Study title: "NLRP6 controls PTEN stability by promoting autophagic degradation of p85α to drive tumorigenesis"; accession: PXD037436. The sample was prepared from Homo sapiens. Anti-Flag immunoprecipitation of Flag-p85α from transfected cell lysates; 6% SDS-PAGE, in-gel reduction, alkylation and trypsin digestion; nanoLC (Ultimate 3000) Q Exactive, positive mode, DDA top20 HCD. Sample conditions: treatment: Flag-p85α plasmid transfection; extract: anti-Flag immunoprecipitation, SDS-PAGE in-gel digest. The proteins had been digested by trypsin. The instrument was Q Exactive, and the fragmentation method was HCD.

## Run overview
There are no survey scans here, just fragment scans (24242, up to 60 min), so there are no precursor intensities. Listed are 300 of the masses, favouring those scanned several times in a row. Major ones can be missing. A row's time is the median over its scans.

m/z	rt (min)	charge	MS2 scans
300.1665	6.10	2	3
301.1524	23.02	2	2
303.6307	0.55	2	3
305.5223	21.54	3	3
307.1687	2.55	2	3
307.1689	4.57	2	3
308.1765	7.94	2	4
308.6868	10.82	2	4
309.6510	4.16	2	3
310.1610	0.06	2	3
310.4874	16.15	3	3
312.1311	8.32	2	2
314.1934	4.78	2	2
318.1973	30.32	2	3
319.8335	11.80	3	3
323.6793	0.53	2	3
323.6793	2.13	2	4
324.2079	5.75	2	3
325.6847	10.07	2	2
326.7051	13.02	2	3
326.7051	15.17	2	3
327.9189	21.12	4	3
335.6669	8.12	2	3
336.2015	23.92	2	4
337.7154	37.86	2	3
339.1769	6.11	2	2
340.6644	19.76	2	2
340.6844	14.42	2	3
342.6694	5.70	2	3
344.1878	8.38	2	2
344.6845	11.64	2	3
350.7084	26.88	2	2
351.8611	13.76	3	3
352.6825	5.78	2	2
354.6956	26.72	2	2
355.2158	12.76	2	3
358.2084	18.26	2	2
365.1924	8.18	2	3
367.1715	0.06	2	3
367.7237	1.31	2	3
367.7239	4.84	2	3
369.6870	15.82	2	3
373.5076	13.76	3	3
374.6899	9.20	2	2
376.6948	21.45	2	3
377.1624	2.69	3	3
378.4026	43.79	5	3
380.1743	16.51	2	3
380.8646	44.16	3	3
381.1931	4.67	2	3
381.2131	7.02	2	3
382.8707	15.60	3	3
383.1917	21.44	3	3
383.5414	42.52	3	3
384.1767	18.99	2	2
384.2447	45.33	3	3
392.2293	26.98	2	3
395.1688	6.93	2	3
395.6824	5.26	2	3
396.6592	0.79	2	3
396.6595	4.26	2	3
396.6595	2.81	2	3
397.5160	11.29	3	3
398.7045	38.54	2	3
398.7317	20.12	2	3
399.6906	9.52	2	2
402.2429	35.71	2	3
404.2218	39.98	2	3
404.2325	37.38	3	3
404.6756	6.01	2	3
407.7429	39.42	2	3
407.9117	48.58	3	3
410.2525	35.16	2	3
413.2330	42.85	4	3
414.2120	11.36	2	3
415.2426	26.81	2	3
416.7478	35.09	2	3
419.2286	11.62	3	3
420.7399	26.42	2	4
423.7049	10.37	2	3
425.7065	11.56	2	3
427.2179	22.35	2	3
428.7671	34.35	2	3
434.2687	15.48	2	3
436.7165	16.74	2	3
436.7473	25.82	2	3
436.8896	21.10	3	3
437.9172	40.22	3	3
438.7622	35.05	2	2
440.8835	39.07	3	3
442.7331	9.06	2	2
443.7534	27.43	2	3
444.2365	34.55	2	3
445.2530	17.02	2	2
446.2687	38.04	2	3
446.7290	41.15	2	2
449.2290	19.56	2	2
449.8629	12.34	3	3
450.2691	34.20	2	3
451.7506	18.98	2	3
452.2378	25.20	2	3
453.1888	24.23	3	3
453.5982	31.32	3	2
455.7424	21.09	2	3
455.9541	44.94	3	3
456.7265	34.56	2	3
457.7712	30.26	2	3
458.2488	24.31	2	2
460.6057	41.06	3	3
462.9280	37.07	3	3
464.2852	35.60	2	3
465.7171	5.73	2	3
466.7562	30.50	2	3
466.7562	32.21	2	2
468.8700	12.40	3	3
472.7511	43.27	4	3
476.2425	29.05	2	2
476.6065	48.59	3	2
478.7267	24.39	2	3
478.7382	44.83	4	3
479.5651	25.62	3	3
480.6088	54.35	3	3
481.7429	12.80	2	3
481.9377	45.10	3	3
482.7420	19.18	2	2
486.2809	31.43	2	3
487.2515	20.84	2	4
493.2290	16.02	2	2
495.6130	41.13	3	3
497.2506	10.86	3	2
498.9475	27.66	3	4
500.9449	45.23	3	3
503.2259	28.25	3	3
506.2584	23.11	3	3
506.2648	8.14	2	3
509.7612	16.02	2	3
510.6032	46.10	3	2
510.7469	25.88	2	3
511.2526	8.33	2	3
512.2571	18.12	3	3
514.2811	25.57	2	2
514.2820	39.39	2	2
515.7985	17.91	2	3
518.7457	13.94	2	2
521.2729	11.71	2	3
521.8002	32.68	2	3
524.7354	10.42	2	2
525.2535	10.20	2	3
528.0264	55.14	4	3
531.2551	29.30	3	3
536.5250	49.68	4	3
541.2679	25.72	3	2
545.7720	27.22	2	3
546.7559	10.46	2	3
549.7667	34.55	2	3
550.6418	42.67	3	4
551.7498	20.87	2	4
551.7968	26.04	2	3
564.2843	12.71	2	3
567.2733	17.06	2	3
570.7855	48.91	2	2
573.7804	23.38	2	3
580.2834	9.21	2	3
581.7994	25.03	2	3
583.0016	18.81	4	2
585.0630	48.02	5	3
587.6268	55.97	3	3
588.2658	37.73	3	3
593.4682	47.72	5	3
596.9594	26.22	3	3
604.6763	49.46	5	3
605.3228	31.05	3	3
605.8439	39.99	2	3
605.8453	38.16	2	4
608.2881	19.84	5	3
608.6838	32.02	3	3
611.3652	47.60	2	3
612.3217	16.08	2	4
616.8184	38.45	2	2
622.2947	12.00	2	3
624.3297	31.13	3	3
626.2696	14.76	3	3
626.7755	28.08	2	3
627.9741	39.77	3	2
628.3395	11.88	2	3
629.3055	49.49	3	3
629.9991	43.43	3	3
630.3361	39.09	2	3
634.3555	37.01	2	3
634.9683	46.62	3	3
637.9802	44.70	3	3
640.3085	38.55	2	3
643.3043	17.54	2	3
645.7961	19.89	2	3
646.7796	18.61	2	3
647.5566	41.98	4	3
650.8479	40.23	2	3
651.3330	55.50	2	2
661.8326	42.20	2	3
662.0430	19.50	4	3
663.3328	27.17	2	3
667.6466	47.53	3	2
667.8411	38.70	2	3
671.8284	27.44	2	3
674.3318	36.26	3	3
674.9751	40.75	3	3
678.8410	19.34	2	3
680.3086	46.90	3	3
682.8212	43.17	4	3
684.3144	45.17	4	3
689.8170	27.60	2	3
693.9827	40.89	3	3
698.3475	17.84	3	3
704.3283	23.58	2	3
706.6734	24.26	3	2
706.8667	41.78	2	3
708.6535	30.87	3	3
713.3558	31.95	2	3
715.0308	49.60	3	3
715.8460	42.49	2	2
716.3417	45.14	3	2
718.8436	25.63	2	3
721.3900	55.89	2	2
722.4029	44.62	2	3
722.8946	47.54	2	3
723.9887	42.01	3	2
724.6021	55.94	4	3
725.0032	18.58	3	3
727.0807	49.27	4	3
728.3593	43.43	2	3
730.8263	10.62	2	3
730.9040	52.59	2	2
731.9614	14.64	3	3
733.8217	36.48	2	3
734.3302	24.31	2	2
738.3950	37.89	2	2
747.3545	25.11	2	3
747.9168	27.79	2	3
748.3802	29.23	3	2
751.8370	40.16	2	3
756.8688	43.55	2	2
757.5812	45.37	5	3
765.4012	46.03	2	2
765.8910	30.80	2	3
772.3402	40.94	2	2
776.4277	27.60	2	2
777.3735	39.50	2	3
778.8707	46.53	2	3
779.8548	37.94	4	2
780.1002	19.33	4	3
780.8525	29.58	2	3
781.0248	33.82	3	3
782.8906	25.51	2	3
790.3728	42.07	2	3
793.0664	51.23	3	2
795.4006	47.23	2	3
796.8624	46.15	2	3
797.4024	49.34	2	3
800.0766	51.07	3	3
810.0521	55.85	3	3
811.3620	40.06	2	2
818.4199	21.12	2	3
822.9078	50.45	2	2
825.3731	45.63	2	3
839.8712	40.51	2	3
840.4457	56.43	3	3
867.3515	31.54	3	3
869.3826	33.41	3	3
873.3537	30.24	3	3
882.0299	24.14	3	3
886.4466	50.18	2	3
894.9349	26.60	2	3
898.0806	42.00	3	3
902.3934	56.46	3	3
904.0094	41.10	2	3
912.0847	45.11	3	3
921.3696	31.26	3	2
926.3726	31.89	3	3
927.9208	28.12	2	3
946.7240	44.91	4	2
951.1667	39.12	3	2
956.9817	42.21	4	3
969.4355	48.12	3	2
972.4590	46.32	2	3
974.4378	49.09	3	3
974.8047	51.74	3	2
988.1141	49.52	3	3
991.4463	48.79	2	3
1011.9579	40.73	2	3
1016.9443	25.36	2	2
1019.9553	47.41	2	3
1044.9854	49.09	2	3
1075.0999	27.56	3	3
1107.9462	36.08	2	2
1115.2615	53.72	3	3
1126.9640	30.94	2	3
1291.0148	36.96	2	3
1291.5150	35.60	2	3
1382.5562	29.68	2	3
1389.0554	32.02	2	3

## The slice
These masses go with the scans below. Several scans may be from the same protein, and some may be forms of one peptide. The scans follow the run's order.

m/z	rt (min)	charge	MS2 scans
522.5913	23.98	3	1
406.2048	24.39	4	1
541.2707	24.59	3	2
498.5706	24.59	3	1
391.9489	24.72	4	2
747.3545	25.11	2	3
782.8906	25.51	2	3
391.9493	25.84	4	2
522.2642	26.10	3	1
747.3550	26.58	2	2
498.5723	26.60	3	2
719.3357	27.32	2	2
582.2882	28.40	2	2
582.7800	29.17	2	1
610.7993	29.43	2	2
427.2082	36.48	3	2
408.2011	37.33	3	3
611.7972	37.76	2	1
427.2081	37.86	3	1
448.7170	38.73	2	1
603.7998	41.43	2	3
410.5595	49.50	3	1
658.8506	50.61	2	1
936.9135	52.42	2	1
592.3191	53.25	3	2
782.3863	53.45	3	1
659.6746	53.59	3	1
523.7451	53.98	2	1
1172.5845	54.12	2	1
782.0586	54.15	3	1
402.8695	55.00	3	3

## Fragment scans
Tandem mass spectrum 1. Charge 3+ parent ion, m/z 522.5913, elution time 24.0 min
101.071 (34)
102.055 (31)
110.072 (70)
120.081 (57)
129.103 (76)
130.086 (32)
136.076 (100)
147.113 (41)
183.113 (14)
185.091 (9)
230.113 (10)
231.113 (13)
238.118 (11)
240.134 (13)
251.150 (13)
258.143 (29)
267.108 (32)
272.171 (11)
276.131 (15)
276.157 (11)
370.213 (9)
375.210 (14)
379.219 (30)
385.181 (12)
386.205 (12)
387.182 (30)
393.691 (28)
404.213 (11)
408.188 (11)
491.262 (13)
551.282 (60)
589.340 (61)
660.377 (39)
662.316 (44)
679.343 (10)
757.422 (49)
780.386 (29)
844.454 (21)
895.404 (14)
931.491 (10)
Peak identities: 147.113 y1 +K; 276.157 y2 +E; 404.213 y3 +Q; 551.282 y4 +F; 679.343 y5 +Q; 780.386 y6 +T; 393.691 b6^2+; 129.103 y1-18; 130.086 y1-17; 258.143 y2-18; 386.205 y3-18; 387.182 y3-17; 662.316 y5-17; 491.262 b4-17; 385.181 b6-17^2+; 230.113 int. TQ; 251.150 int. LH; 267.108 int. HE; 101.071 Q immonium; 102.055 E immonium; 110.072 H immonium; 120.081 F immonium; 136.076 Y immonium
First choice: KLHEYN(+0.98)TQFQEK
Posterior probability: 98%

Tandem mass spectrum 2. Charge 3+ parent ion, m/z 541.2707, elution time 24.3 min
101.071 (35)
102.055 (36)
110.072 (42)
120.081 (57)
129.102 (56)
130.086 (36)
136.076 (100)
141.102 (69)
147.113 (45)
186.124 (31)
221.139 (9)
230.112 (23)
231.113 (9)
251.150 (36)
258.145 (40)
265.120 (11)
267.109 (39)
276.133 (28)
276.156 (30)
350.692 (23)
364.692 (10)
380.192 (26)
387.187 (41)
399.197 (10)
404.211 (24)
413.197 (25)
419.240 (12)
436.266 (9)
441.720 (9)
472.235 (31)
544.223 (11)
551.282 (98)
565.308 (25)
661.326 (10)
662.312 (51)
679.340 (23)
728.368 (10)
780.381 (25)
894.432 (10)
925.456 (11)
Relative to scan 1, the neutral mass is about 56.04 Da heavier. The peaks in common include that scan's y1, y2, y3, y4, y5 and y6.
Peak identities: 147.113 y1 +K; 276.156 y2 +E; 404.211 y3 +Q; 551.282 y4 +F; 679.340 y5 +Q; 780.381 y6 +T; 894.432 y7 +N; 186.124 b1 +(+57.02)-K; 436.266 b3 +LH; 565.308 b4 +E; 728.368 b5 +Y; 364.692 b5^2+; 472.235 b7^2+ +NT; 129.102 y1-18; 130.086 y1-17; 258.145 y2-18; 387.187 y3-17; 661.326 y5-18; 141.102 b2-18^2+; 419.240 b3-17; 413.197 b6-17^2+; 925.456 b7-18; 230.112 int. TQ; 251.150 int. LH; 267.109 int. HE; 276.133 int. QF; 380.192 int. LHE; 101.071 Q immonium; 102.055 E immonium; 110.072 H immonium; 120.081 F immonium; 136.076 Y immonium
First choice: (+57.02)-KLHEYNTQFQEK
Posterior probability: 90%

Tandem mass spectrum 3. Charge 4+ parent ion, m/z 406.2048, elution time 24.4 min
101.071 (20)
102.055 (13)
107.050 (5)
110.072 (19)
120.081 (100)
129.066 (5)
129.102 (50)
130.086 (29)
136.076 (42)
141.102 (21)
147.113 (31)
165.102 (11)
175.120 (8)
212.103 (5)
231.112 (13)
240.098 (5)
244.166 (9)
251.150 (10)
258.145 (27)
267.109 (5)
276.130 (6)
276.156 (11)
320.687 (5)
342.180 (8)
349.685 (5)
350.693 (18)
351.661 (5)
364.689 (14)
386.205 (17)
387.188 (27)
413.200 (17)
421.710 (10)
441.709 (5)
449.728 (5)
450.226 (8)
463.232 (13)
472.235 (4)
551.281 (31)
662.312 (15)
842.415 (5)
Same neutral mass as scan 2, in a different charge state and at about the same time. The peaks in common include scan 2's b5^2+, b7^2+, y1, y2 and y4.
Peak identities: 147.113 y1 +K; 276.156 y2 +E; 551.281 y4 +FQ; 364.689 b5^2+; 842.415 b6 +N; 421.710 b6^2+; 472.235 b7^2+ +T; 129.102 y1-18; 130.086 y1-17; 258.145 y2-18; 386.205 y3-18; 387.188 y3-17; 141.102 b2-18^2+; 413.200 b6-17^2+; 463.232 b7-18^2+; 251.150 int. LH; 267.109 int. HE; 101.071 Q immonium; 102.055 E immonium; 110.072 H immonium; 120.081 F immonium; 136.076 Y immonium
First choice: (+57.02)-KLHEYNTQFQEK
Posterior probability: 50%
Could also be: KLH(+57.02)EYNTQFQEK 5%; none of these 45%
Localization is not certain.

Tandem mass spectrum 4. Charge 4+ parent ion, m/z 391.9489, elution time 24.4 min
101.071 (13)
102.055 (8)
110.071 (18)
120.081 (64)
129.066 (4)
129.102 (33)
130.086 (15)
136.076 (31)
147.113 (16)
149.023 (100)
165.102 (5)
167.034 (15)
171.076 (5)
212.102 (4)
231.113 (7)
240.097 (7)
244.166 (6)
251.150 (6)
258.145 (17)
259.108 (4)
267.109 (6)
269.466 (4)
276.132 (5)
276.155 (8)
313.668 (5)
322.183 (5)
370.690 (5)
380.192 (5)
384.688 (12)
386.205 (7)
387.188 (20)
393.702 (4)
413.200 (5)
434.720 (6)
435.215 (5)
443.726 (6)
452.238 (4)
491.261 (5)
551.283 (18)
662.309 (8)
Compared with scan 2, this peptide measures about 57.02 Da lighter. The peaks in common include scan 2's y1, y2 and y4. Shifted by that mass, divided by the ion's charge: scan 2's b7^2+ to 443.726.
Peak identities: 147.113 y1 +K; 276.155 y2 +E; 551.283 y4 +FQ; 662.309 y10^2+; 443.726 b7^2+; 129.102 y1-18; 130.086 y1-17; 258.145 y2-18; 386.205 y3-18; 387.188 y3-17; 491.261 b4-17; 384.688 b6-17^2+; 434.720 b7-18^2+; 435.215 b7-17^2+; 251.150 int. LH; 267.109 int. HE; 276.132 int. QF; 380.192 int. LHE; 101.071 Q immonium; 102.055 E immonium; 110.071 H immonium; 120.081 F immonium; 136.076 Y immonium
First choice: KLHEYNTQFQEK
Posterior probability: 90%

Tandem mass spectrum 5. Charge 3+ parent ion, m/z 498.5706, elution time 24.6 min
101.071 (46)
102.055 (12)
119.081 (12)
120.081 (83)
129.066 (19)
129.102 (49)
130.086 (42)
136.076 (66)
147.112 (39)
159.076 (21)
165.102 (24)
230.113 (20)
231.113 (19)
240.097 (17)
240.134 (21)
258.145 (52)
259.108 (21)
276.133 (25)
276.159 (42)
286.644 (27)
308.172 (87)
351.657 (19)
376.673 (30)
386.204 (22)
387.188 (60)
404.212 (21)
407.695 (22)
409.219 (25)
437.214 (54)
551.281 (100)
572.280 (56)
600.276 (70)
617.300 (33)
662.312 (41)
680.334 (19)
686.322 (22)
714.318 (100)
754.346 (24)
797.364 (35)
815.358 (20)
Compared with scan 2, this peptide measures about 128.10 Da lighter. Recurring here: that scan's y1, y3 and y4. Shifted by that mass: scan 2's b3 to 308.172 (b2 here), b4 to 437.214 (b3 here), b5 to 600.276 (b4 here).
Peak identities: 147.112 y1 +K; 404.212 y3 +QE; 551.281 y4 +F; 308.172 b2 +(+57.02)-LH; 437.214 b3 +E; 600.276 b4 +Y; 714.318 b5 +N; 815.358 b6 +T; 129.102 y1-18; 130.086 y1-17; 258.145 y2-18; 386.204 y3-18; 387.188 y3-17; 797.364 b6-18; 409.219 a3; 572.280 a4; 686.322 a5; 230.113 int. TQ; 276.133 int. QF; 101.071 Q immonium; 102.055 E immonium; 120.081 F immonium; 136.076 Y immonium
First choice: (+57.02)-LHEYNTQFQEK
Posterior probability: 70%
Could also be: LH(+57.02)EYNTQFQEK 5%; none of these 25%
Localization is not certain.

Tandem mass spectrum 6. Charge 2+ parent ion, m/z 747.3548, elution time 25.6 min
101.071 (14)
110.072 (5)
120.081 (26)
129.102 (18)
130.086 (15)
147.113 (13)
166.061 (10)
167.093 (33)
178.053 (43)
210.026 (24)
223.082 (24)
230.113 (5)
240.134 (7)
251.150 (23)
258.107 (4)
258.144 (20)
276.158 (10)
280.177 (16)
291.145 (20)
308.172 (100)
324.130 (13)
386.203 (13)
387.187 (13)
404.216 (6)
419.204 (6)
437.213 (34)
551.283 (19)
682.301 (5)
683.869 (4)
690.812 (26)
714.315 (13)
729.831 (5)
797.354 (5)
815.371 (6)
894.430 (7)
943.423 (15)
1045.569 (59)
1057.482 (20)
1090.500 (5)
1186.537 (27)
Peak identities: 147.113 y1 +K; 276.158 y2 +E; 404.216 y3 +Q; 551.283 y4 +F; 894.430 y7 +NTQ; 1057.482 y8 +Y; 1186.537 y9 +E; 308.172 b2 +(+57.02)-LH; 437.213 b3 +E; 714.315 b5 +YN; 815.371 b6 +T; 943.423 b7 +Q; 1090.500 b8 +F; 129.102 y1-18; 130.086 y1-17; 258.144 y2-18; 386.203 y3-18; 387.187 y3-17; 419.204 b3-18; 797.354 b6-18; 280.177 a2; 230.113 int. TQ; 258.107 int. QE; 101.071 Q immonium; 110.072 H immonium; 120.081 F immonium
First choice: (+57.02)-LHEYNTQFQEK
Posterior probability: 40%
Could also be: LH(+57.02)EYNTQFQEK 35%; none of these 25%
Localization is not certain.

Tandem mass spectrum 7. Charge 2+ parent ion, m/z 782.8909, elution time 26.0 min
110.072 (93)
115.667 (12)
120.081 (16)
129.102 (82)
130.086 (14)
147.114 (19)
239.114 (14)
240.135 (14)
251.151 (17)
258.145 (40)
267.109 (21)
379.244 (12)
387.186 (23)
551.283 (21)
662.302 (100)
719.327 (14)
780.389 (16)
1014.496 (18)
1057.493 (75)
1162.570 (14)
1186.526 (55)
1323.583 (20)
The same neutral mass as scan 4, at another charge, but 2 min later. Shared peaks include scan 4's y1, y4 and y10^2+.
Peak identities: 147.114 y1 +K; 551.283 y4 +FQE; 780.389 y6 +TQ; 1057.493 y8 +YN; 1186.526 y9 +E; 1323.583 y10 +H; 662.302 y10^2+; 379.244 b3 +KLH; 1014.496 b8; 129.102 y1-18; 130.086 y1-17; 258.145 y2-18; 387.186 y3-17; 239.114 int. HE-28; 251.151 int. LH; 267.109 int. HE; 110.072 H immonium; 120.081 F immonium
First choice: KLHEYNTQFQEK
Posterior probability: 99%

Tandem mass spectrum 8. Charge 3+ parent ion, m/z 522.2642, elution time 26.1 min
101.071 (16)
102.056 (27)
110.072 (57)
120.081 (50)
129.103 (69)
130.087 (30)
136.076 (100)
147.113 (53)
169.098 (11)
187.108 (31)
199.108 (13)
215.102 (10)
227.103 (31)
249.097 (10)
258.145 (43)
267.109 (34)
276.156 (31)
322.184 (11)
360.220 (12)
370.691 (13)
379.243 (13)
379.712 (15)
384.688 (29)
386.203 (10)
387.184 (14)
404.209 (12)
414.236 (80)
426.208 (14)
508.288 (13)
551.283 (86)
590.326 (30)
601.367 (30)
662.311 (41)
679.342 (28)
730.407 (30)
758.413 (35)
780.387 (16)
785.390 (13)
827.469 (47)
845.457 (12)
The same neutral mass as scan 7, in a different charge state and at about the same time. The peaks in common include scan 7's b3, y1, y4, y6 and y10^2+.
Peak identities: 147.113 y1 +K; 276.156 y2 +E; 404.209 y3 +Q; 551.283 y4 +F; 679.342 y5 +Q; 780.387 y6 +T; 662.311 y10^2+; 379.243 b3 +KLH; 508.288 b4 +E; 785.390 b6 +YN; 129.103 y1-18; 130.087 y1-17; 258.145 y2-18; 386.203 y3-18; 387.184 y3-17; 384.688 b6-17^2+; 249.097 int. HE-18; 267.109 int. HE; 101.071 Q immonium; 102.056 E immonium; 110.072 H immonium; 120.081 F immonium; 136.076 Y immonium
First choice: KLHEYNTQFQEK
Posterior probability: 99%

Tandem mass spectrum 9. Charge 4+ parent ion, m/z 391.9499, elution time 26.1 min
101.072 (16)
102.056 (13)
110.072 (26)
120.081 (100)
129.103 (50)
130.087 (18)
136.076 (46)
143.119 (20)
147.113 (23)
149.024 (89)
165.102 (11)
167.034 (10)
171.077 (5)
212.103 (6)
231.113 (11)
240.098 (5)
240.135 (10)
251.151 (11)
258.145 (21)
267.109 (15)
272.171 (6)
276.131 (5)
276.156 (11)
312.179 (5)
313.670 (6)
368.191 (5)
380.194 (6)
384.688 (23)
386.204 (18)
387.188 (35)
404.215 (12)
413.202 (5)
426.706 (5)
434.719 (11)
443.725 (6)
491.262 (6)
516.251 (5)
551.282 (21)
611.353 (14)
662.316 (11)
The same neutral mass as scan 8, in a different charge state and at about the same time. The peaks in common include that scan's y1, y2, y3 and y4.
Peak identities: 147.113 y1 +K; 276.156 y2 +E; 404.215 y3 +Q; 551.282 y4 +F; 443.725 b7^2+; 129.103 y1-18; 130.087 y1-17; 258.145 y2-18; 386.204 y3-18; 387.188 y3-17; 662.316 y5-17; 491.262 b4-17; 384.688 b6-17^2+; 434.719 b7-18^2+; 251.151 int. LH; 267.109 int. HE; 380.194 int. LHE; 101.072 Q immonium; 102.056 E immonium; 110.072 H immonium; 120.081 F immonium; 136.076 Y immonium
First choice: KLHEYNTQFQEK
Posterior probability: 90%

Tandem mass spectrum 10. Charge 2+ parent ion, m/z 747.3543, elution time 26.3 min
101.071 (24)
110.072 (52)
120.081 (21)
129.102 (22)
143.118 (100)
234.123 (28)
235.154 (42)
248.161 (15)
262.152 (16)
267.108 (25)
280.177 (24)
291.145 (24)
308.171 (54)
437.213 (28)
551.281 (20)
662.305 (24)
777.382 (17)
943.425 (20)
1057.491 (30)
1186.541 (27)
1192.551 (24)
Peak identities: 551.281 y4; 1057.491 y8; 1186.541 y9 +E; 662.305 y10^2+ +H; 308.171 b2 +(+57.02)-LH; 437.213 b3 +E; 943.425 b7; 129.102 y1-18; 143.118 a1; 280.177 a2; 267.108 int. HE; 101.071 Q immonium; 110.072 H immonium; 120.081 F immonium
First choice: (+57.02)-LHEYNTQFQEK
Posterior probability: 30%
Could also be: none of these 70%

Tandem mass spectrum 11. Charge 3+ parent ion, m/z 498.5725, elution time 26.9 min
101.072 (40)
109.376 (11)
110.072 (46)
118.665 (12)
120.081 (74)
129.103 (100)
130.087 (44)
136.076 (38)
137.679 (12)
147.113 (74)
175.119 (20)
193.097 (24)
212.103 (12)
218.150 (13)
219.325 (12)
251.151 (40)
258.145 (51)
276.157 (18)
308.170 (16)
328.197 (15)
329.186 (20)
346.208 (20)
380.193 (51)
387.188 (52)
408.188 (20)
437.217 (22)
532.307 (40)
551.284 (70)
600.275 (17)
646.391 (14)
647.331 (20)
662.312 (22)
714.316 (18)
Peak identities: 147.113 y1 +K; 276.157 y2 +E; 551.284 y4 +FQ; 662.312 y10^2+; 308.170 b2 +(+57.02)-LH; 437.217 b3 +E; 600.275 b4 +Y; 714.316 b5 +N; 408.188 b6^2+ +T; 129.103 y1-18; 130.087 y1-17; 258.145 y2-18; 387.188 y3-17; 101.072 Q immonium; 110.072 H immonium; 120.081 F immonium; 136.076 Y immonium
First choice: (+57.02)-LHEYNTQFQEK
Posterior probability: 50%
Could also be: none of these 50%

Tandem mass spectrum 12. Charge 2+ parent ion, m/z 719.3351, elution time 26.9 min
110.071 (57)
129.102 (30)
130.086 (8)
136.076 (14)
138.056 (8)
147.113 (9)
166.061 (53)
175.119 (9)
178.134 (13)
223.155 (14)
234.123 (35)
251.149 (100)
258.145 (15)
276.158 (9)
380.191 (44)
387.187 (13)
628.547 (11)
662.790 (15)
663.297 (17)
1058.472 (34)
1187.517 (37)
Peak identities: 147.113 y1 +K; 276.158 y2 +E; 1058.472 y8; 1187.517 y9 +E; 662.790 y10^2+ +H; 251.149 b2 +LH; 380.191 b3 +E; 129.102 y1-18; 130.086 y1-17; 258.145 y2-18; 387.187 y3-18; 663.297 y5-17; 223.155 a2; 110.071 H immonium; 136.076 Y immonium
First choice: LHEYNTQFQ(+0.98)EK
Posterior probability: 45%
Could also be: LHEYN(+0.98)TQFQEK 35%; LHEYNTQ(+0.98)FQEK 10%
Localization is not certain.

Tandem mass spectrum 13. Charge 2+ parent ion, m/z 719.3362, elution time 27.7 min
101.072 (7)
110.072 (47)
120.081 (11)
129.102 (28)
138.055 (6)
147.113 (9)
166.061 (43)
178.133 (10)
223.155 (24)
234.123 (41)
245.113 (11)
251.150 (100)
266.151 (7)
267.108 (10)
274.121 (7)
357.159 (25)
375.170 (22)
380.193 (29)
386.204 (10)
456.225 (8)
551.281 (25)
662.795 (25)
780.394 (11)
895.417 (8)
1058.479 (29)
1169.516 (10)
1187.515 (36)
Against scan 1, this peptide measures about 128.09 Da lighter. The peaks in common include scan 1's y1, y4 and y6.
Peak identities: 147.113 y1 +K; 551.281 y4 +FQE; 780.394 y6 +TQ; 895.417 y7 +N(+0.98); 1058.479 y8 +Y; 1187.515 y9 +E; 662.795 y10^2+ +H; 251.150 b2 +LH; 380.193 b3 +E; 129.102 y1-18; 386.204 y3-18; 1169.516 y9-18; 223.155 a2; 267.108 int. HE; 101.072 Q immonium; 110.072 H immonium; 120.081 F immonium
First choice: LHEYN(+0.98)TQFQEK
Posterior probability: 95%

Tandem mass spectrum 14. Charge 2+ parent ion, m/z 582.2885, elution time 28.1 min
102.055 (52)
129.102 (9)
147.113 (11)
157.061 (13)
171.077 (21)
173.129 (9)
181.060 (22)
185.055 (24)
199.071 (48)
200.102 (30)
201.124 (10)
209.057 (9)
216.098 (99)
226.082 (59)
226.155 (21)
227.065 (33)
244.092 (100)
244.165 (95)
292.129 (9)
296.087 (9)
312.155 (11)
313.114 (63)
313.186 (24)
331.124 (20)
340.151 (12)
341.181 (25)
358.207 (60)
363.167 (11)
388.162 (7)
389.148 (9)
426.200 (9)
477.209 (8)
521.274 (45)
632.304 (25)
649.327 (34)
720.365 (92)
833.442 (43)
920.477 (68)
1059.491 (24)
Peak identities: 147.113 y1 +K; 244.165 y2 +P; 358.207 y3 +N; 521.274 y4 +Y; 649.327 y5 +Q; 720.365 y6 +A; 833.442 y7 +L; 920.477 y8 +S; 244.092 b2 +NE; 331.124 b3 +S; 129.102 y1-18; 226.155 y2-18; 341.181 y3-17; 632.304 y5-17; 226.082 b2-18; 227.065 b2-17; 313.114 b3-18; 426.200 b4-18; 216.098 a2; 173.129 int. SL-28; 200.102 int. AQ; 201.124 int. SL; 292.129 int. QY; 313.186 int. LAQ; 363.167 int. AQY; 477.209 int. AQYN; 102.055 E immonium
First choice: NESLAQYNPK
Posterior probability: 99%

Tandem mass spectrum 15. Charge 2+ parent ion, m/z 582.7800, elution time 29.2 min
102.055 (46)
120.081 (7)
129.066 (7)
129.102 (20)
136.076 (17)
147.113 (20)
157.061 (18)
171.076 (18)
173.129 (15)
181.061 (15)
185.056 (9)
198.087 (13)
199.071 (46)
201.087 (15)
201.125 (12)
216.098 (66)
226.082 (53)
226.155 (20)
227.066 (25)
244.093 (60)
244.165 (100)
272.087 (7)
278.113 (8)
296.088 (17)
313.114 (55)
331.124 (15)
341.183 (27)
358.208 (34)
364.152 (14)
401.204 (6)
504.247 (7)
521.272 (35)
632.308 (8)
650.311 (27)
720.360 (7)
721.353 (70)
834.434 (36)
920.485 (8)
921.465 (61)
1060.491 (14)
Compared with scan 14, this peptide measures about 0.98 Da heavier. The peaks in common include that scan's b2, b3, y1, y2, y3 and y4. Moved by the same mass: scan 14's y5 to 650.311, y6 to 721.353, y7 to 834.434, y8 to 921.465.
Peak identities: 147.113 y1 +K; 244.165 y2 +P; 358.208 y3 +N; 521.272 y4 +Y; 650.311 y5 +Q(+0.98); 721.353 y6 +A; 834.434 y7 +L; 921.465 y8 +S; 244.093 b2 +NE; 331.124 b3 +S; 129.102 y1-18; 226.155 y2-18; 341.183 y3-17; 504.247 y4-17; 226.082 b2-18; 227.066 b2-17; 313.114 b3-18; 216.098 a2; 173.129 int. SL-28; 201.087 int. AQ(+0.98); 201.125 int. SL; 278.113 int. YN; 364.152 int. AQ(+0.98)Y; 401.204 int. ESLA; 102.055 E immonium; 136.076 Y immonium
First choice: NESLAQ(+0.98)YNPK
Posterior probability: 99%

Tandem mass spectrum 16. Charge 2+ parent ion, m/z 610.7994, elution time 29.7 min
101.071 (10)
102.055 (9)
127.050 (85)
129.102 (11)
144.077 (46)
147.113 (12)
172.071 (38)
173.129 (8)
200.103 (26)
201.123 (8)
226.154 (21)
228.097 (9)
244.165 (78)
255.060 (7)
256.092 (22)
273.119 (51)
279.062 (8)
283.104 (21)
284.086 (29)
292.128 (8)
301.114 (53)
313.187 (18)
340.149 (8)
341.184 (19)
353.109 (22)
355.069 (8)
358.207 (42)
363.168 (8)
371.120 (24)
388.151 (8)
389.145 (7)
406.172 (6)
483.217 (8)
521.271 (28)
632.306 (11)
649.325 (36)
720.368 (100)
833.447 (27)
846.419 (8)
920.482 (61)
Against scan 14, this peptide measures about 57.02 Da heavier. The peaks in common include that scan's y1, y2, y3, y4, y5, y6, y7 and y8. Moved by the same mass: scan 14's b2 to 301.114.
Peak identities: 147.113 y1 +K; 244.165 y2 +P; 358.207 y3 +N; 521.271 y4 +Y; 649.325 y5 +Q; 720.368 y6 +A; 833.447 y7 +L; 920.482 y8 +S; 172.071 b1 +(+57.02)-N; 301.114 b2 +E; 129.102 y1-18; 226.154 y2-18; 341.184 y3-17; 632.306 y5-17; 283.104 b2-18; 284.086 b2-17; 371.120 b3-17; 483.217 b4-18; 144.077 a1; 273.119 a2; 173.129 int. SL-28; 200.103 int. AQ; 201.123 int. SL; 292.128 int. QY; 313.187 int. LAQ; 363.168 int. AQY; 406.172 int. QYN; 101.071 Q immonium; 102.055 E immonium
First choice: (+57.02)-NESLAQYNPK
Posterior probability: 85%
Could also be: none of these 15%

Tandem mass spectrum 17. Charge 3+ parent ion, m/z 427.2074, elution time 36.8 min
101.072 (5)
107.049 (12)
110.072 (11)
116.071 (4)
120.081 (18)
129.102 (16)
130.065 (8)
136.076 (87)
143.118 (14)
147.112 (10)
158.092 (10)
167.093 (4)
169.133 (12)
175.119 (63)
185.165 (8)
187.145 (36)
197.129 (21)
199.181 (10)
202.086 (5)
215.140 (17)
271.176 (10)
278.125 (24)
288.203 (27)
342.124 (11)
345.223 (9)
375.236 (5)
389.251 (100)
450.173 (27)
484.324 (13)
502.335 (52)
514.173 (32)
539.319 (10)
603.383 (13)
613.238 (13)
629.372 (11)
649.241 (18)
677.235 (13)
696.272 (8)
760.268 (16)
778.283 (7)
Peak identities: 175.119 y1 +R; 288.203 y2 +L; 389.251 y3 +T; 502.335 y4 +L; 603.383 y5 +T; 342.124 b2 +(+57.02)-M(+15.99)H; 514.173 b4 +GD; 677.235 b5 +Y; 778.283 b6 +T; 158.092 y1-17; 271.176 y2-17; 484.324 y4-18; 278.125 b2-64; 450.173 b4-64; 613.238 b5-64; 760.268 b6-18; 649.241 a5; 187.145 int. TL-28; 197.129 int. TL-18; 215.140 int. TL; 110.072 H immonium; 136.076 Y immonium
First choice: (+57.02)-M(+15.99)HGDYTLTLR
Posterior probability: 70%
Could also be: none of these 30%

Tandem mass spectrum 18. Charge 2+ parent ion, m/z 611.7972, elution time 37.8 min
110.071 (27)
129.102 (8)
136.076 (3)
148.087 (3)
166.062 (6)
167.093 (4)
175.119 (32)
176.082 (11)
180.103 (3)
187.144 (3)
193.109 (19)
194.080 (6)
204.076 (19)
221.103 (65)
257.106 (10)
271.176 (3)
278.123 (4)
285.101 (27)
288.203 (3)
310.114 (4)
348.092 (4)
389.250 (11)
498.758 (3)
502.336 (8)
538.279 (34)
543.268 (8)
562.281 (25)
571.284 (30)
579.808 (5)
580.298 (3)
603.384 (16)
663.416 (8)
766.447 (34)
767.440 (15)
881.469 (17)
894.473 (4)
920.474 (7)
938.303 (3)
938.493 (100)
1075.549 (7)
Peak identities: 175.119 y1 +R; 288.203 y2 +L; 389.250 y3 +T; 502.336 y4 +L; 603.384 y5 +T; 766.447 y6 +Y; 881.469 y7 +D; 938.493 y8 +G; 1075.549 y9 +H; 538.279 y9^2+; 285.101 b2 +M(+15.99)H; 271.176 y2-17; 920.474 y8-18; 221.103 b2-64; 278.123 b3-64; 257.106 a2; 310.114 int. HGD; 110.071 H immonium; 136.076 Y immonium
First choice: M(+15.99)HGDYTLTLR
Posterior probability: 99%

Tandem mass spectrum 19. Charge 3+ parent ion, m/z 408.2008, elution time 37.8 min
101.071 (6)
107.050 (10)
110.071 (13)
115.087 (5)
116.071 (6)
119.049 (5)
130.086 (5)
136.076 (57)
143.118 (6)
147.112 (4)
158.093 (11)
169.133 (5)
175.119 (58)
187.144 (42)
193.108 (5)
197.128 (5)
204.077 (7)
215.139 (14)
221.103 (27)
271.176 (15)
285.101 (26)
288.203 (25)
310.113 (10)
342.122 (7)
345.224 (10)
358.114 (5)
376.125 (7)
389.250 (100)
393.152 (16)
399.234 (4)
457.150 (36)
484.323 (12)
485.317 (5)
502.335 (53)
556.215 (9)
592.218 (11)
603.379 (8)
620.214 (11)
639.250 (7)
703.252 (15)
The same neutral mass as scan 18, at another charge and at about the same time. The peaks in common include scan 18's b2, y1, y2, y3, y4 and y5.
Peak identities: 175.119 y1 +R; 288.203 y2 +L; 389.250 y3 +T; 502.335 y4 +L; 603.379 y5 +T; 285.101 b2 +M(+15.99)H; 342.122 b3 +G; 457.150 b4 +D; 620.214 b5 +Y; 158.093 y1-17; 271.176 y2-17; 484.323 y4-18; 221.103 b2-64; 393.152 b4-64; 556.215 b5-64; 703.252 b6-18; 592.218 a5; 187.144 int. TL-28; 197.128 int. TL-18; 215.139 int. TL; 310.113 int. HGD; 110.071 H immonium; 136.076 Y immonium
First choice: M(+15.99)HGDYTLTLR
Posterior probability: 99%

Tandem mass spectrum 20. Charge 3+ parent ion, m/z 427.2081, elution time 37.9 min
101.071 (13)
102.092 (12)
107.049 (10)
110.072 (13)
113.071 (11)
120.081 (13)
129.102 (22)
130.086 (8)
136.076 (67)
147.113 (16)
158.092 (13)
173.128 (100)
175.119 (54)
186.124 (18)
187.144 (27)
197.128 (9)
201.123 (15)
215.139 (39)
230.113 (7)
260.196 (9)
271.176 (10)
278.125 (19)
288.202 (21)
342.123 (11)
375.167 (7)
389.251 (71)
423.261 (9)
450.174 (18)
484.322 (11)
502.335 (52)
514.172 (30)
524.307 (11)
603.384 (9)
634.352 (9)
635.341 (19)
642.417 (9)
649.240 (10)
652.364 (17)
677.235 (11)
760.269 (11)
Compared with scan 19, the neutral mass is about 57.02 Da heavier. Shared peaks include scan 19's y1, y2, y3, y4 and y5. Shifted by that mass: that scan's b2 to 342.123, b4 to 514.172, b5 to 677.235.
Peak identities: 175.119 y1 +R; 288.202 y2 +L; 389.251 y3 +T; 502.335 y4 +L; 603.384 y5 +T; 342.123 b2 +(+57.02)-M(+15.99)H; 514.172 b4 +GD; 677.235 b5 +Y; 158.092 y1-17; 271.176 y2-17; 186.124 y3-18^2+; 484.322 y4-18; 278.125 b2-64; 450.174 b4-64; 760.269 b6-18; 649.240 a5; 187.144 int. TL-28; 197.128 int. TL-18; 215.139 int. TL; 110.072 H immonium; 136.076 Y immonium
First choice: (+57.02)-M(+15.99)HGDYTLTLR
Posterior probability: 70%
Could also be: none of these 30%

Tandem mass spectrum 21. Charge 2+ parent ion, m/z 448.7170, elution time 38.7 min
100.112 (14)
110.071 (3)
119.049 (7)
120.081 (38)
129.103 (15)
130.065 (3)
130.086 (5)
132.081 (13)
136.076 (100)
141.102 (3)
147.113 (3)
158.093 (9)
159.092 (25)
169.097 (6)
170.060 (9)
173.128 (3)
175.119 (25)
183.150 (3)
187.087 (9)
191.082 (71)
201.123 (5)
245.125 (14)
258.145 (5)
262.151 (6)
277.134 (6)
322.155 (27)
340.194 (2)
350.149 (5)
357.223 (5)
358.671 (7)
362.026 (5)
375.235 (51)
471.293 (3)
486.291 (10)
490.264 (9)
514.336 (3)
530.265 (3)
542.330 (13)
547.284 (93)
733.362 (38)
Peak identities: 175.119 y1 +R; 262.151 y2 +S; 375.235 y3 +I; 490.264 y4 +D; 547.284 y5 +G; 733.362 y6 +W; 350.149 b2 +YW; 158.093 y1-17; 245.125 y2-17; 357.223 y3-18; 358.671 y6-17^2+; 322.155 a2; 173.128 int. IS-28; 201.123 int. IS; 136.076 Y immonium; 159.092 W immonium
First choice: YWGDISR
Posterior probability: 99%

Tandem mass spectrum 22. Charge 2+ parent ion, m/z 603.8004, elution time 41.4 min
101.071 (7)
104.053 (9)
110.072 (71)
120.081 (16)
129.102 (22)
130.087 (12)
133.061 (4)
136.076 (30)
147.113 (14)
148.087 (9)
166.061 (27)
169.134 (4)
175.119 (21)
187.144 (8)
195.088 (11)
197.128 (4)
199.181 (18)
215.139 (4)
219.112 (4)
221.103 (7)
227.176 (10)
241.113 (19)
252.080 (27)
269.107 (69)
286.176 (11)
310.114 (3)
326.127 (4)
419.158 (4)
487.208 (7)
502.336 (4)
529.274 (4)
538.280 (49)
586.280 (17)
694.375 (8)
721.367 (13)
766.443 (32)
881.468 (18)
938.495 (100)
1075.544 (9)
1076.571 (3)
Relative to scan 18, the neutral mass is about 15.99 Da lighter. Shared peaks include that scan's y1, y4, y6, y7, y8, y9 and y9^2+. Shifted by that mass: scan 18's b2 to 269.107.
Peak identities: 175.119 y1 +R; 502.336 y4 +LTL; 766.443 y6 +YT; 881.468 y7 +D; 938.495 y8 +G; 1075.544 y9 +H; 538.280 y9^2+; 269.107 b2 +MH; 326.127 b3 +G; 529.274 y9-18^2+; 241.113 a2; 187.144 int. TL-28; 195.088 int. HG; 197.128 int. TL-18; 215.139 int. TL; 310.114 int. HGD; 104.053 M immonium; 110.072 H immonium; 136.076 Y immonium
First choice: MHGDYTLTLR
Posterior probability: 99%

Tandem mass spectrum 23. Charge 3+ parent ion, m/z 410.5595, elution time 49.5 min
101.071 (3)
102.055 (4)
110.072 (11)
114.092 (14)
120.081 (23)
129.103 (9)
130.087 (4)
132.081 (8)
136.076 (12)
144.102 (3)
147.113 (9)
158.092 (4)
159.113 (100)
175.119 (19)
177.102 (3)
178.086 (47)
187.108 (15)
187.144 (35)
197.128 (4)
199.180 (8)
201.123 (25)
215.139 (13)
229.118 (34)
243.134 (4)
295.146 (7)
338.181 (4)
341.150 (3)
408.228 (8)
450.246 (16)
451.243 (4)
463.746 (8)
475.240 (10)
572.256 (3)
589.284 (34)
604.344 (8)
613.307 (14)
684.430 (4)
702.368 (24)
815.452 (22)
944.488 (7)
Peak identities: 175.119 y1 +R; 338.181 y2 +Y; 475.240 y3 +H; 589.284 y4 +N; 295.146 y4^2+; 702.368 y5 +I; 815.452 y6 +L; 408.228 y6^2+; 944.488 y7 +E; 187.108 b2 +SV; 158.092 y1-17; 572.256 y4-17; 463.746 y7-18^2+; 159.113 a2; 201.123 int. VE-28; 215.139 int. EL-28; 229.118 int. VE; 243.134 int. EL; 102.055 E immonium; 110.072 H immonium; 136.076 Y immonium
First choice: SVVELINHYR
Posterior probability: 99%

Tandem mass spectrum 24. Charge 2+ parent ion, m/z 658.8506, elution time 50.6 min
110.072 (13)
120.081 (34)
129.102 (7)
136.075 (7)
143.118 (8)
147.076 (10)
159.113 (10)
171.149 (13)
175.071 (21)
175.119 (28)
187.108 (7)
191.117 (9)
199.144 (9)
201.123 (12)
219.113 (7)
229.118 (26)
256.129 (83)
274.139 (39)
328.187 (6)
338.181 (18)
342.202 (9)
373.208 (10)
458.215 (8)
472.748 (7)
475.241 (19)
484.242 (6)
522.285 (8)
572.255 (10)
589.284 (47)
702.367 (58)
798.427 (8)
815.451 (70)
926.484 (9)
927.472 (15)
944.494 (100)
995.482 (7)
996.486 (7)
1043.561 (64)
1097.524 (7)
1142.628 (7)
Compared with scan 23, this peptide measures about 87.03 Da heavier. The peaks in common include that scan's y1, y2, y3, y4, y5, y6 and y7. Shifted by that mass: scan 23's b2 to 274.139 (b3 here).
Peak identities: 175.119 y1 +R; 338.181 y2 +Y; 475.241 y3 +H; 589.284 y4 +N; 702.367 y5 +I; 815.451 y6 +L; 944.494 y7 +E; 472.748 y7^2+; 1043.561 y8 +V; 522.285 y8^2+; 1142.628 y9 +V; 175.071 b2 +SS; 274.139 b3 +V; 373.208 b4 +V; 458.215 y3-17; 572.255 y4-17; 798.427 y6-17; 926.484 y7-18; 927.472 y7-17; 256.129 b3-18; 484.242 b5-18; 147.076 a2; 159.113 int. SV-28; 171.149 int. VV-28; 187.108 int. SV; 199.144 int. VV; 201.123 int. VE-28; 229.118 int. VE; 328.187 int. VVE; 342.202 int. VEL; 110.072 H immonium; 136.075 Y immonium
First choice: SSVVELINHYR
Posterior probability: 99%

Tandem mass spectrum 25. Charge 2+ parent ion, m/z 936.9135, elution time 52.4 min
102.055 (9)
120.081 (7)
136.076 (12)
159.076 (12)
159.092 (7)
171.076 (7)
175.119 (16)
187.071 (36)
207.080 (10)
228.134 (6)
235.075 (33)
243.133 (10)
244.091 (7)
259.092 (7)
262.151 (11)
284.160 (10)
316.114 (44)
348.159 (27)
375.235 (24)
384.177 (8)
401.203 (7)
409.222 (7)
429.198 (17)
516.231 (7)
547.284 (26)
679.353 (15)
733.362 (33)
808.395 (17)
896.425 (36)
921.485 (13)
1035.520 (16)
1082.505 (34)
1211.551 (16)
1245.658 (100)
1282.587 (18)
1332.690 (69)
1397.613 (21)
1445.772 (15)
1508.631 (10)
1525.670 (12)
Relative to scan 21, this peptide measures about 976.39 Da heavier. Shared peaks include that scan's y1, y2, y3, y5 and y6.
Peak identities: 175.119 y1 +R; 262.151 y2 +S; 375.235 y3 +I; 547.284 y5 +GD; 733.362 y6 +W; 896.425 y7 +Y; 1082.505 y8 +W; 1211.551 y9 +E; 1282.587 y10 +A; 1397.613 y11 +D; 1525.670 y12 +Q; 235.075 b2 +M(+15.99)S; 348.159 b3 +L; 1508.631 y12-17; 171.076 b2-64; 284.160 b3-64; 207.080 a2; 159.076 int. DA-28; 187.071 int. DA; 244.091 int. QD; 316.114 int. DAE; 102.055 E immonium; 136.076 Y immonium; 159.092 W immonium
First choice: M(+15.99)SLQDAEWYWGDISR
Posterior probability: 99%

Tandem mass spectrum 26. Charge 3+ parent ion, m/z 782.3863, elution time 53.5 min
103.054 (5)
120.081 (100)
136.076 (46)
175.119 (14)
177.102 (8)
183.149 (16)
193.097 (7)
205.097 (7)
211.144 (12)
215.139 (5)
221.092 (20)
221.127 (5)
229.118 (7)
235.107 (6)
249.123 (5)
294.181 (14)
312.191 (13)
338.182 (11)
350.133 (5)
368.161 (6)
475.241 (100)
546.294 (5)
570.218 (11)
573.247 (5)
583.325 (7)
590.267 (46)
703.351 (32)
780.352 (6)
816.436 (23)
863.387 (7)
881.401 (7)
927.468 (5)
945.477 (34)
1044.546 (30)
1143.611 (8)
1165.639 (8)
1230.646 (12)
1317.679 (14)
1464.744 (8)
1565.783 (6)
Relative to scan 24, this peptide measures about 1028.45 Da heavier. Recurring here: scan 24's y1, y2 and y3.
Peak identities: 175.119 y1 +R; 338.182 y2 +Y; 475.241 y3 +H; 590.267 y4 +N(+0.98); 703.351 y5 +I; 816.436 y6 +L; 945.477 y7 +E; 1044.546 y8 +V; 1143.611 y9 +V; 1230.646 y10 +S; 1317.679 y11 +S; 1464.744 y12 +F; 1565.783 y13 +T; 221.092 b2 +YG; 368.161 b3 +F; 570.218 b5 +SD; 780.352 b7 +PL; 881.401 b8 +T; 927.468 y7-18; 863.387 b8-18; 193.097 a2; 177.102 int. GF-28; 183.149 int. PL-28; 205.097 int. GF; 211.144 int. PL; 215.139 int. LT; 221.127 int. TF-28; 229.118 int. VE; 235.107 int. FS; 249.123 int. TF; 294.181 int. PLT-18; 312.191 int. PLT; 350.133 int. FSD; 546.294 int. PLTFS; 120.081 F immonium; 136.076 Y immonium
First choice: YGFSDPLTFSSVVELIN(+0.98)HYR
Posterior probability: 99%

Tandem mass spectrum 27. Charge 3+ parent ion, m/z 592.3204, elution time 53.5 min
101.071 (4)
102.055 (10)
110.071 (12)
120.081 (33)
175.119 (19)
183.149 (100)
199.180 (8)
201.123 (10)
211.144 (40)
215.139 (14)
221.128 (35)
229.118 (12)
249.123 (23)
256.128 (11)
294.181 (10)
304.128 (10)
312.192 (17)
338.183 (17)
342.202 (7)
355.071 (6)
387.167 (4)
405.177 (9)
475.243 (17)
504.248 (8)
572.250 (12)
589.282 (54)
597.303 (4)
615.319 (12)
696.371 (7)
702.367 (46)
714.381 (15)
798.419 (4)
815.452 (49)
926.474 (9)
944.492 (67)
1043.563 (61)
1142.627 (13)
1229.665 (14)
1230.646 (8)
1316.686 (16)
Relative to scan 24, the neutral mass is about 458.25 Da heavier. Recurring here: that scan's y2, y3, y4, y5, y6, y7, y8 and y9.
Peak identities: 175.119 y1 +R; 338.183 y2 +Y; 475.243 y3 +H; 589.282 y4 +N; 702.367 y5 +I; 815.452 y6 +L; 944.492 y7 +E; 1043.563 y8 +V; 1142.627 y9 +V; 1229.665 y10 +S; 1316.686 y11 +S; 211.144 b2 +PL; 312.192 b3 +T; 572.250 y4-17; 798.419 y6-17; 926.474 y7-18; 294.181 b3-18; 615.319 b6-18; 714.381 b7-18; 183.149 a2; 201.123 int. VE-28; 215.139 int. LT; 221.128 int. TF-28; 229.118 int. VE; 249.123 int. TF; 342.202 int. VEL; 102.055 E immonium; 110.071 H immonium; 120.081 F immonium
First choice: PLTFSSVVELINHYR
Posterior probability: 99%

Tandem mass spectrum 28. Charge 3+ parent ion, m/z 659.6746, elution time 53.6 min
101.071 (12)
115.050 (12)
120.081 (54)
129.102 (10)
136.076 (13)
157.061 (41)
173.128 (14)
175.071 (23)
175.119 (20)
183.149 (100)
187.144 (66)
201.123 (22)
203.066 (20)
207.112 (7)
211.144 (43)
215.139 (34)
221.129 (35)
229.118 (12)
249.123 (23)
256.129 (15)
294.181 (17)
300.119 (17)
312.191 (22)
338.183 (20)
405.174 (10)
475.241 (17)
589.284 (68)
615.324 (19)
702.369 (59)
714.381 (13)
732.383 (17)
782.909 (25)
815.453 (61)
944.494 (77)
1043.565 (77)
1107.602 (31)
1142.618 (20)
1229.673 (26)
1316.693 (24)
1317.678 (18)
Relative to scan 27, the neutral mass is about 202.06 Da heavier. Shared peaks include that scan's y3, y4, y5, y6, y7, y8, y10 and y11.
Peak identities: 175.119 y1 +R; 338.183 y2 +Y; 475.241 y3 +H; 589.284 y4 +N; 702.369 y5 +I; 815.453 y6 +L; 944.494 y7 +E; 1043.565 y8 +V; 1229.673 y10 +SV; 1316.693 y11 +S; 732.383 y12^2+ +F; 782.909 y13^2+ +T; 203.066 b2 +SD; 300.119 b3 +P; 175.071 a2; 183.149 int. PL-28; 187.144 int. LT-28; 201.123 int. VE-28; 211.144 int. PL; 215.139 int. LT; 221.129 int. TF-28; 229.118 int. VE; 249.123 int. TF; 294.181 int. PLT-18; 312.191 int. PLT; 120.081 F immonium; 136.076 Y immonium
First choice: SDPLTFSSVVELINHYR
Posterior probability: 99%

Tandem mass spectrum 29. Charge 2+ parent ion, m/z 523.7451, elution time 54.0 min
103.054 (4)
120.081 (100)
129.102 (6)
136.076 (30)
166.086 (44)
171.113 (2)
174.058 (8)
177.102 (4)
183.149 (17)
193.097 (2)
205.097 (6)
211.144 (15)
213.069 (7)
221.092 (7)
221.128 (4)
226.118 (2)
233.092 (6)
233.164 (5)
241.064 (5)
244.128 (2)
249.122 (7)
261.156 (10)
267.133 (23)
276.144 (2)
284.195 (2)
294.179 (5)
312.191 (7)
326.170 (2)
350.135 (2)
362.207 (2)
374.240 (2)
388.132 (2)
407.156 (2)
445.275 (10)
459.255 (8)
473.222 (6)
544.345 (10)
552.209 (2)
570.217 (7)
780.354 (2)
Against scan 26, the neutral mass is about 1298.66 Da lighter. Recurring here: scan 26's b2, b5 and b7. Shifted by that mass: that scan's y12 to 166.086 (y1 here).
Peak identities: 166.086 y1 +F; 267.133 y2 +T; 221.092 b2 +YG; 570.217 b5 +FSD; 780.354 b7 +PL; 249.122 y2-18; 362.207 y3-18; 459.255 y4-18; 552.209 b5-18; 193.097 a2; 177.102 int. GF-28; 183.149 int. PL-28; 205.097 int. GF; 211.144 int. PL; 294.179 int. PLT-18; 312.191 int. PLT; 326.170 int. DPL; 350.135 int. FSD; 407.156 int. GFSD; 120.081 F immonium; 136.076 Y immonium
First choice: YGFSDPLTF
Posterior probability: 98%

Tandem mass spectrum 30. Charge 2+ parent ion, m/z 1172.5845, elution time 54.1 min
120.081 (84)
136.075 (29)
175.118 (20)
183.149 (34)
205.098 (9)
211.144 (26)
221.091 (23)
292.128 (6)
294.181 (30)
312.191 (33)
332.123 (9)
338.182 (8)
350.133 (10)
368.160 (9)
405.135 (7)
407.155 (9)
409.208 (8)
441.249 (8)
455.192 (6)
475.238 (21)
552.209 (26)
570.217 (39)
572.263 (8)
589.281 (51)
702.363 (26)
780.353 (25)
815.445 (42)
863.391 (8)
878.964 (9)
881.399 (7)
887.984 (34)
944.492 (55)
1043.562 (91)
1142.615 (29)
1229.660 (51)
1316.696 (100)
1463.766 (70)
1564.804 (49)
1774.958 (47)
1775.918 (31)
Against scan 26, this peptide measures about 0.98 Da lighter. Recurring here: that scan's b2, b3, b5, b7, b8, y1, y2 and y3. Shifted by that mass: scan 26's y4 to 589.281, y5 to 702.363, y6 to 815.445, y7 to 944.492, y8 to 1043.562.
Peak identities: 175.118 y1 +R; 338.182 y2 +Y; 475.238 y3 +H; 589.281 y4 +N; 702.363 y5 +I; 815.445 y6 +L; 944.492 y7 +E; 1043.562 y8 +V; 1142.615 y9 +V; 1229.660 y10 +S; 1316.696 y11 +S; 1463.766 y12 +F; 1564.804 y13 +T; 1774.958 y15 +PL; 887.984 y15^2+; 221.091 b2 +YG; 368.160 b3 +F; 455.192 b4 +S; 570.217 b5 +D; 780.353 b7 +PL; 881.399 b8 +T; 572.263 y4-17; 878.964 y15-18^2+; 552.209 b5-18; 863.391 b8-18; 183.149 int. PL-28; 205.098 int. GF; 211.144 int. PL; 292.128 int. GFS; 294.181 int. PLT-18; 312.191 int. PLT; 332.123 int. FSD-18; 350.133 int. FSD; 407.155 int. GFSD; 120.081 F immonium; 136.075 Y immonium
First choice: YGFSDPLTFSSVVELINHYR
Posterior probability: 99%

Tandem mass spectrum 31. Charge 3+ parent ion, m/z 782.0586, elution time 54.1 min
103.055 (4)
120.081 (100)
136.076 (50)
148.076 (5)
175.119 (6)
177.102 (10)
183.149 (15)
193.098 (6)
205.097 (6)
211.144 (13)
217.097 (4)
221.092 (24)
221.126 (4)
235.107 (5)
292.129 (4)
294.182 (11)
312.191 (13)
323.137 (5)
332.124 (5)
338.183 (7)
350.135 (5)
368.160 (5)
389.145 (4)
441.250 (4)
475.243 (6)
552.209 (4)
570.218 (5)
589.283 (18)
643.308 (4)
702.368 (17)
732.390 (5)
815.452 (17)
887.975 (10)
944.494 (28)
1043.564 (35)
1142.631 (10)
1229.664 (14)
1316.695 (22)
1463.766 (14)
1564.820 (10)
The same neutral mass as scan 30, at another charge and at about the same time. Shared peaks include scan 30's y7, y8, y9, y10, y11, y12, y13 and y15^2+.
Peak identities: 175.119 y1 +R; 338.183 y2 +Y; 475.243 y3 +H; 589.283 y4 +N; 702.368 y5 +I; 815.452 y6 +L; 944.494 y7 +E; 1043.564 y8 +V; 1142.631 y9 +V; 1229.664 y10 +S; 1316.695 y11 +S; 1463.766 y12 +F; 732.390 y12^2+; 1564.820 y13 +T; 887.975 y15^2+ +PL; 221.092 b2 +YG; 368.160 b3 +F; 570.218 b5 +SD; 552.209 b5-18; 193.098 a2; 177.102 int. GF-28; 183.149 int. PL-28; 205.097 int. GF; 211.144 int. PL; 217.097 int. FS-18; 235.107 int. FS; 292.129 int. GFS; 294.182 int. PLT-18; 312.191 int. PLT; 332.124 int. FSD-18; 350.135 int. FSD; 120.081 F immonium; 136.076 Y immonium
First choice: YGFSDPLTFSSVVELINHYR
Posterior probability: 99%

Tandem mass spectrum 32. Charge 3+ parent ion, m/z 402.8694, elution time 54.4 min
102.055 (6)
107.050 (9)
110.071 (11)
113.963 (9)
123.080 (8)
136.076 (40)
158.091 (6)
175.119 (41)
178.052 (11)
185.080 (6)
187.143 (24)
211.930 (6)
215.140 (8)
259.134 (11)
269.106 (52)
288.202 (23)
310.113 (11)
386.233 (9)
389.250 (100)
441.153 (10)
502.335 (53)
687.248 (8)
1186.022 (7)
The same neutral mass as scan 22, at another charge, but 13 min later. Shared peaks include that scan's b2, y1 and y4.
Peak identities: 175.119 y1 +R; 288.202 y2 +L; 389.250 y3 +T; 502.335 y4 +L; 269.106 b2 +MH; 441.153 b4 +GD; 158.091 y1-17; 687.248 b6-18; 187.143 int. TL-28; 215.140 int. TL; 310.113 int. HGD; 110.071 H immonium; 136.076 Y immonium
First choice: MHGDYTLTLR
Posterior probability: 99%

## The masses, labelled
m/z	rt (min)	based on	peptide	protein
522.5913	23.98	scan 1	KLHEYN(+0.98)TQFQEK	PIK3R1
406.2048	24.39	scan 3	(+57.02)-KLHEYNTQFQEK (uncertain)	PIK3R1, if the peptide is right
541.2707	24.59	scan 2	(+57.02)-KLHEYNTQFQEK	PIK3R1
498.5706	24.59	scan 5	(+57.02)-LHEYNTQFQEK (uncertain)	PIK3R1, if the peptide is right
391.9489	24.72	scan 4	KLHEYNTQFQEK	PIK3R1
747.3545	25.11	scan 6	(+57.02)-LHEYNTQFQEK (only a guess)	PIK3R1, if the peptide is right
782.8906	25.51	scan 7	KLHEYNTQFQEK	PIK3R1
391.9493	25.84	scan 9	KLHEYNTQFQEK	PIK3R1
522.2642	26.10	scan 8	KLHEYNTQFQEK	PIK3R1
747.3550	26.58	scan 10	(+57.02)-LHEYNTQFQEK (only a guess)	PIK3R1, if the peptide is right
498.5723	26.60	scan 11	(+57.02)-LHEYNTQFQEK (only a guess)	PIK3R1, if the peptide is right
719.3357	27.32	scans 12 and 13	LHEYN(+0.98)TQFQEK	PIK3R1
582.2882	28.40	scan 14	NESLAQYNPK	PIK3R1
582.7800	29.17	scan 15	NESLAQ(+0.98)YNPK	PIK3R1
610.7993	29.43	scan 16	(+57.02)-NESLAQYNPK	PIK3R1
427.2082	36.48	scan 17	(+57.02)-M(+15.99)HGDYTLTLR (uncertain)	PIK3R1, if the peptide is right
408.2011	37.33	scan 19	M(+15.99)HGDYTLTLR	PIK3R1
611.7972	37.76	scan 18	M(+15.99)HGDYTLTLR	PIK3R1
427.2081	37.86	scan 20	(+57.02)-M(+15.99)HGDYTLTLR (uncertain)	PIK3R1, if the peptide is right
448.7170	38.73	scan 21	YWGDISR	PIK3R1 (or a close relative)
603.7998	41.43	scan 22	MHGDYTLTLR	PIK3R1
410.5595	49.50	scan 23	SVVELINHYR	PIK3R1
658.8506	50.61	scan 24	SSVVELINHYR	PIK3R1
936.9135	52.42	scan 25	M(+15.99)SLQDAEWYWGDISR	PIK3R1
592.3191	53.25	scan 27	PLTFSSVVELINHYR	PIK3R1
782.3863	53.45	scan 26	YGFSDPLTFSSVVELIN(+0.98)HYR	PIK3R1
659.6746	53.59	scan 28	SDPLTFSSVVELINHYR	PIK3R1
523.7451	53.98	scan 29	YGFSDPLTF	PIK3R1 (or a close relative)
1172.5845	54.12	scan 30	YGFSDPLTFSSVVELINHYR	PIK3R1
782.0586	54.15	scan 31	YGFSDPLTFSSVVELINHYR	PIK3R1
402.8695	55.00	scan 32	MHGDYTLTLR	PIK3R1

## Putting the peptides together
- Scans 1, 2, 4, 7, 8, 9, 12, 13, 14, 15, 16, 18, 19, 21, 22, 23, 24, 25, 26, 27, 28, 29, 30, 31 and 32: 12 peptides of Phosphatidylinositol 3-kinase regulatory subunit alpha (PIK3R1, P27986). These scans cover residues 326-340, 364-373, 390-419 and 448-459 of its 724 residues. 2 of the peptides could also come from a close relative. Scans 3, 5, 6, 10, 11, 17 and 20 may belong here too.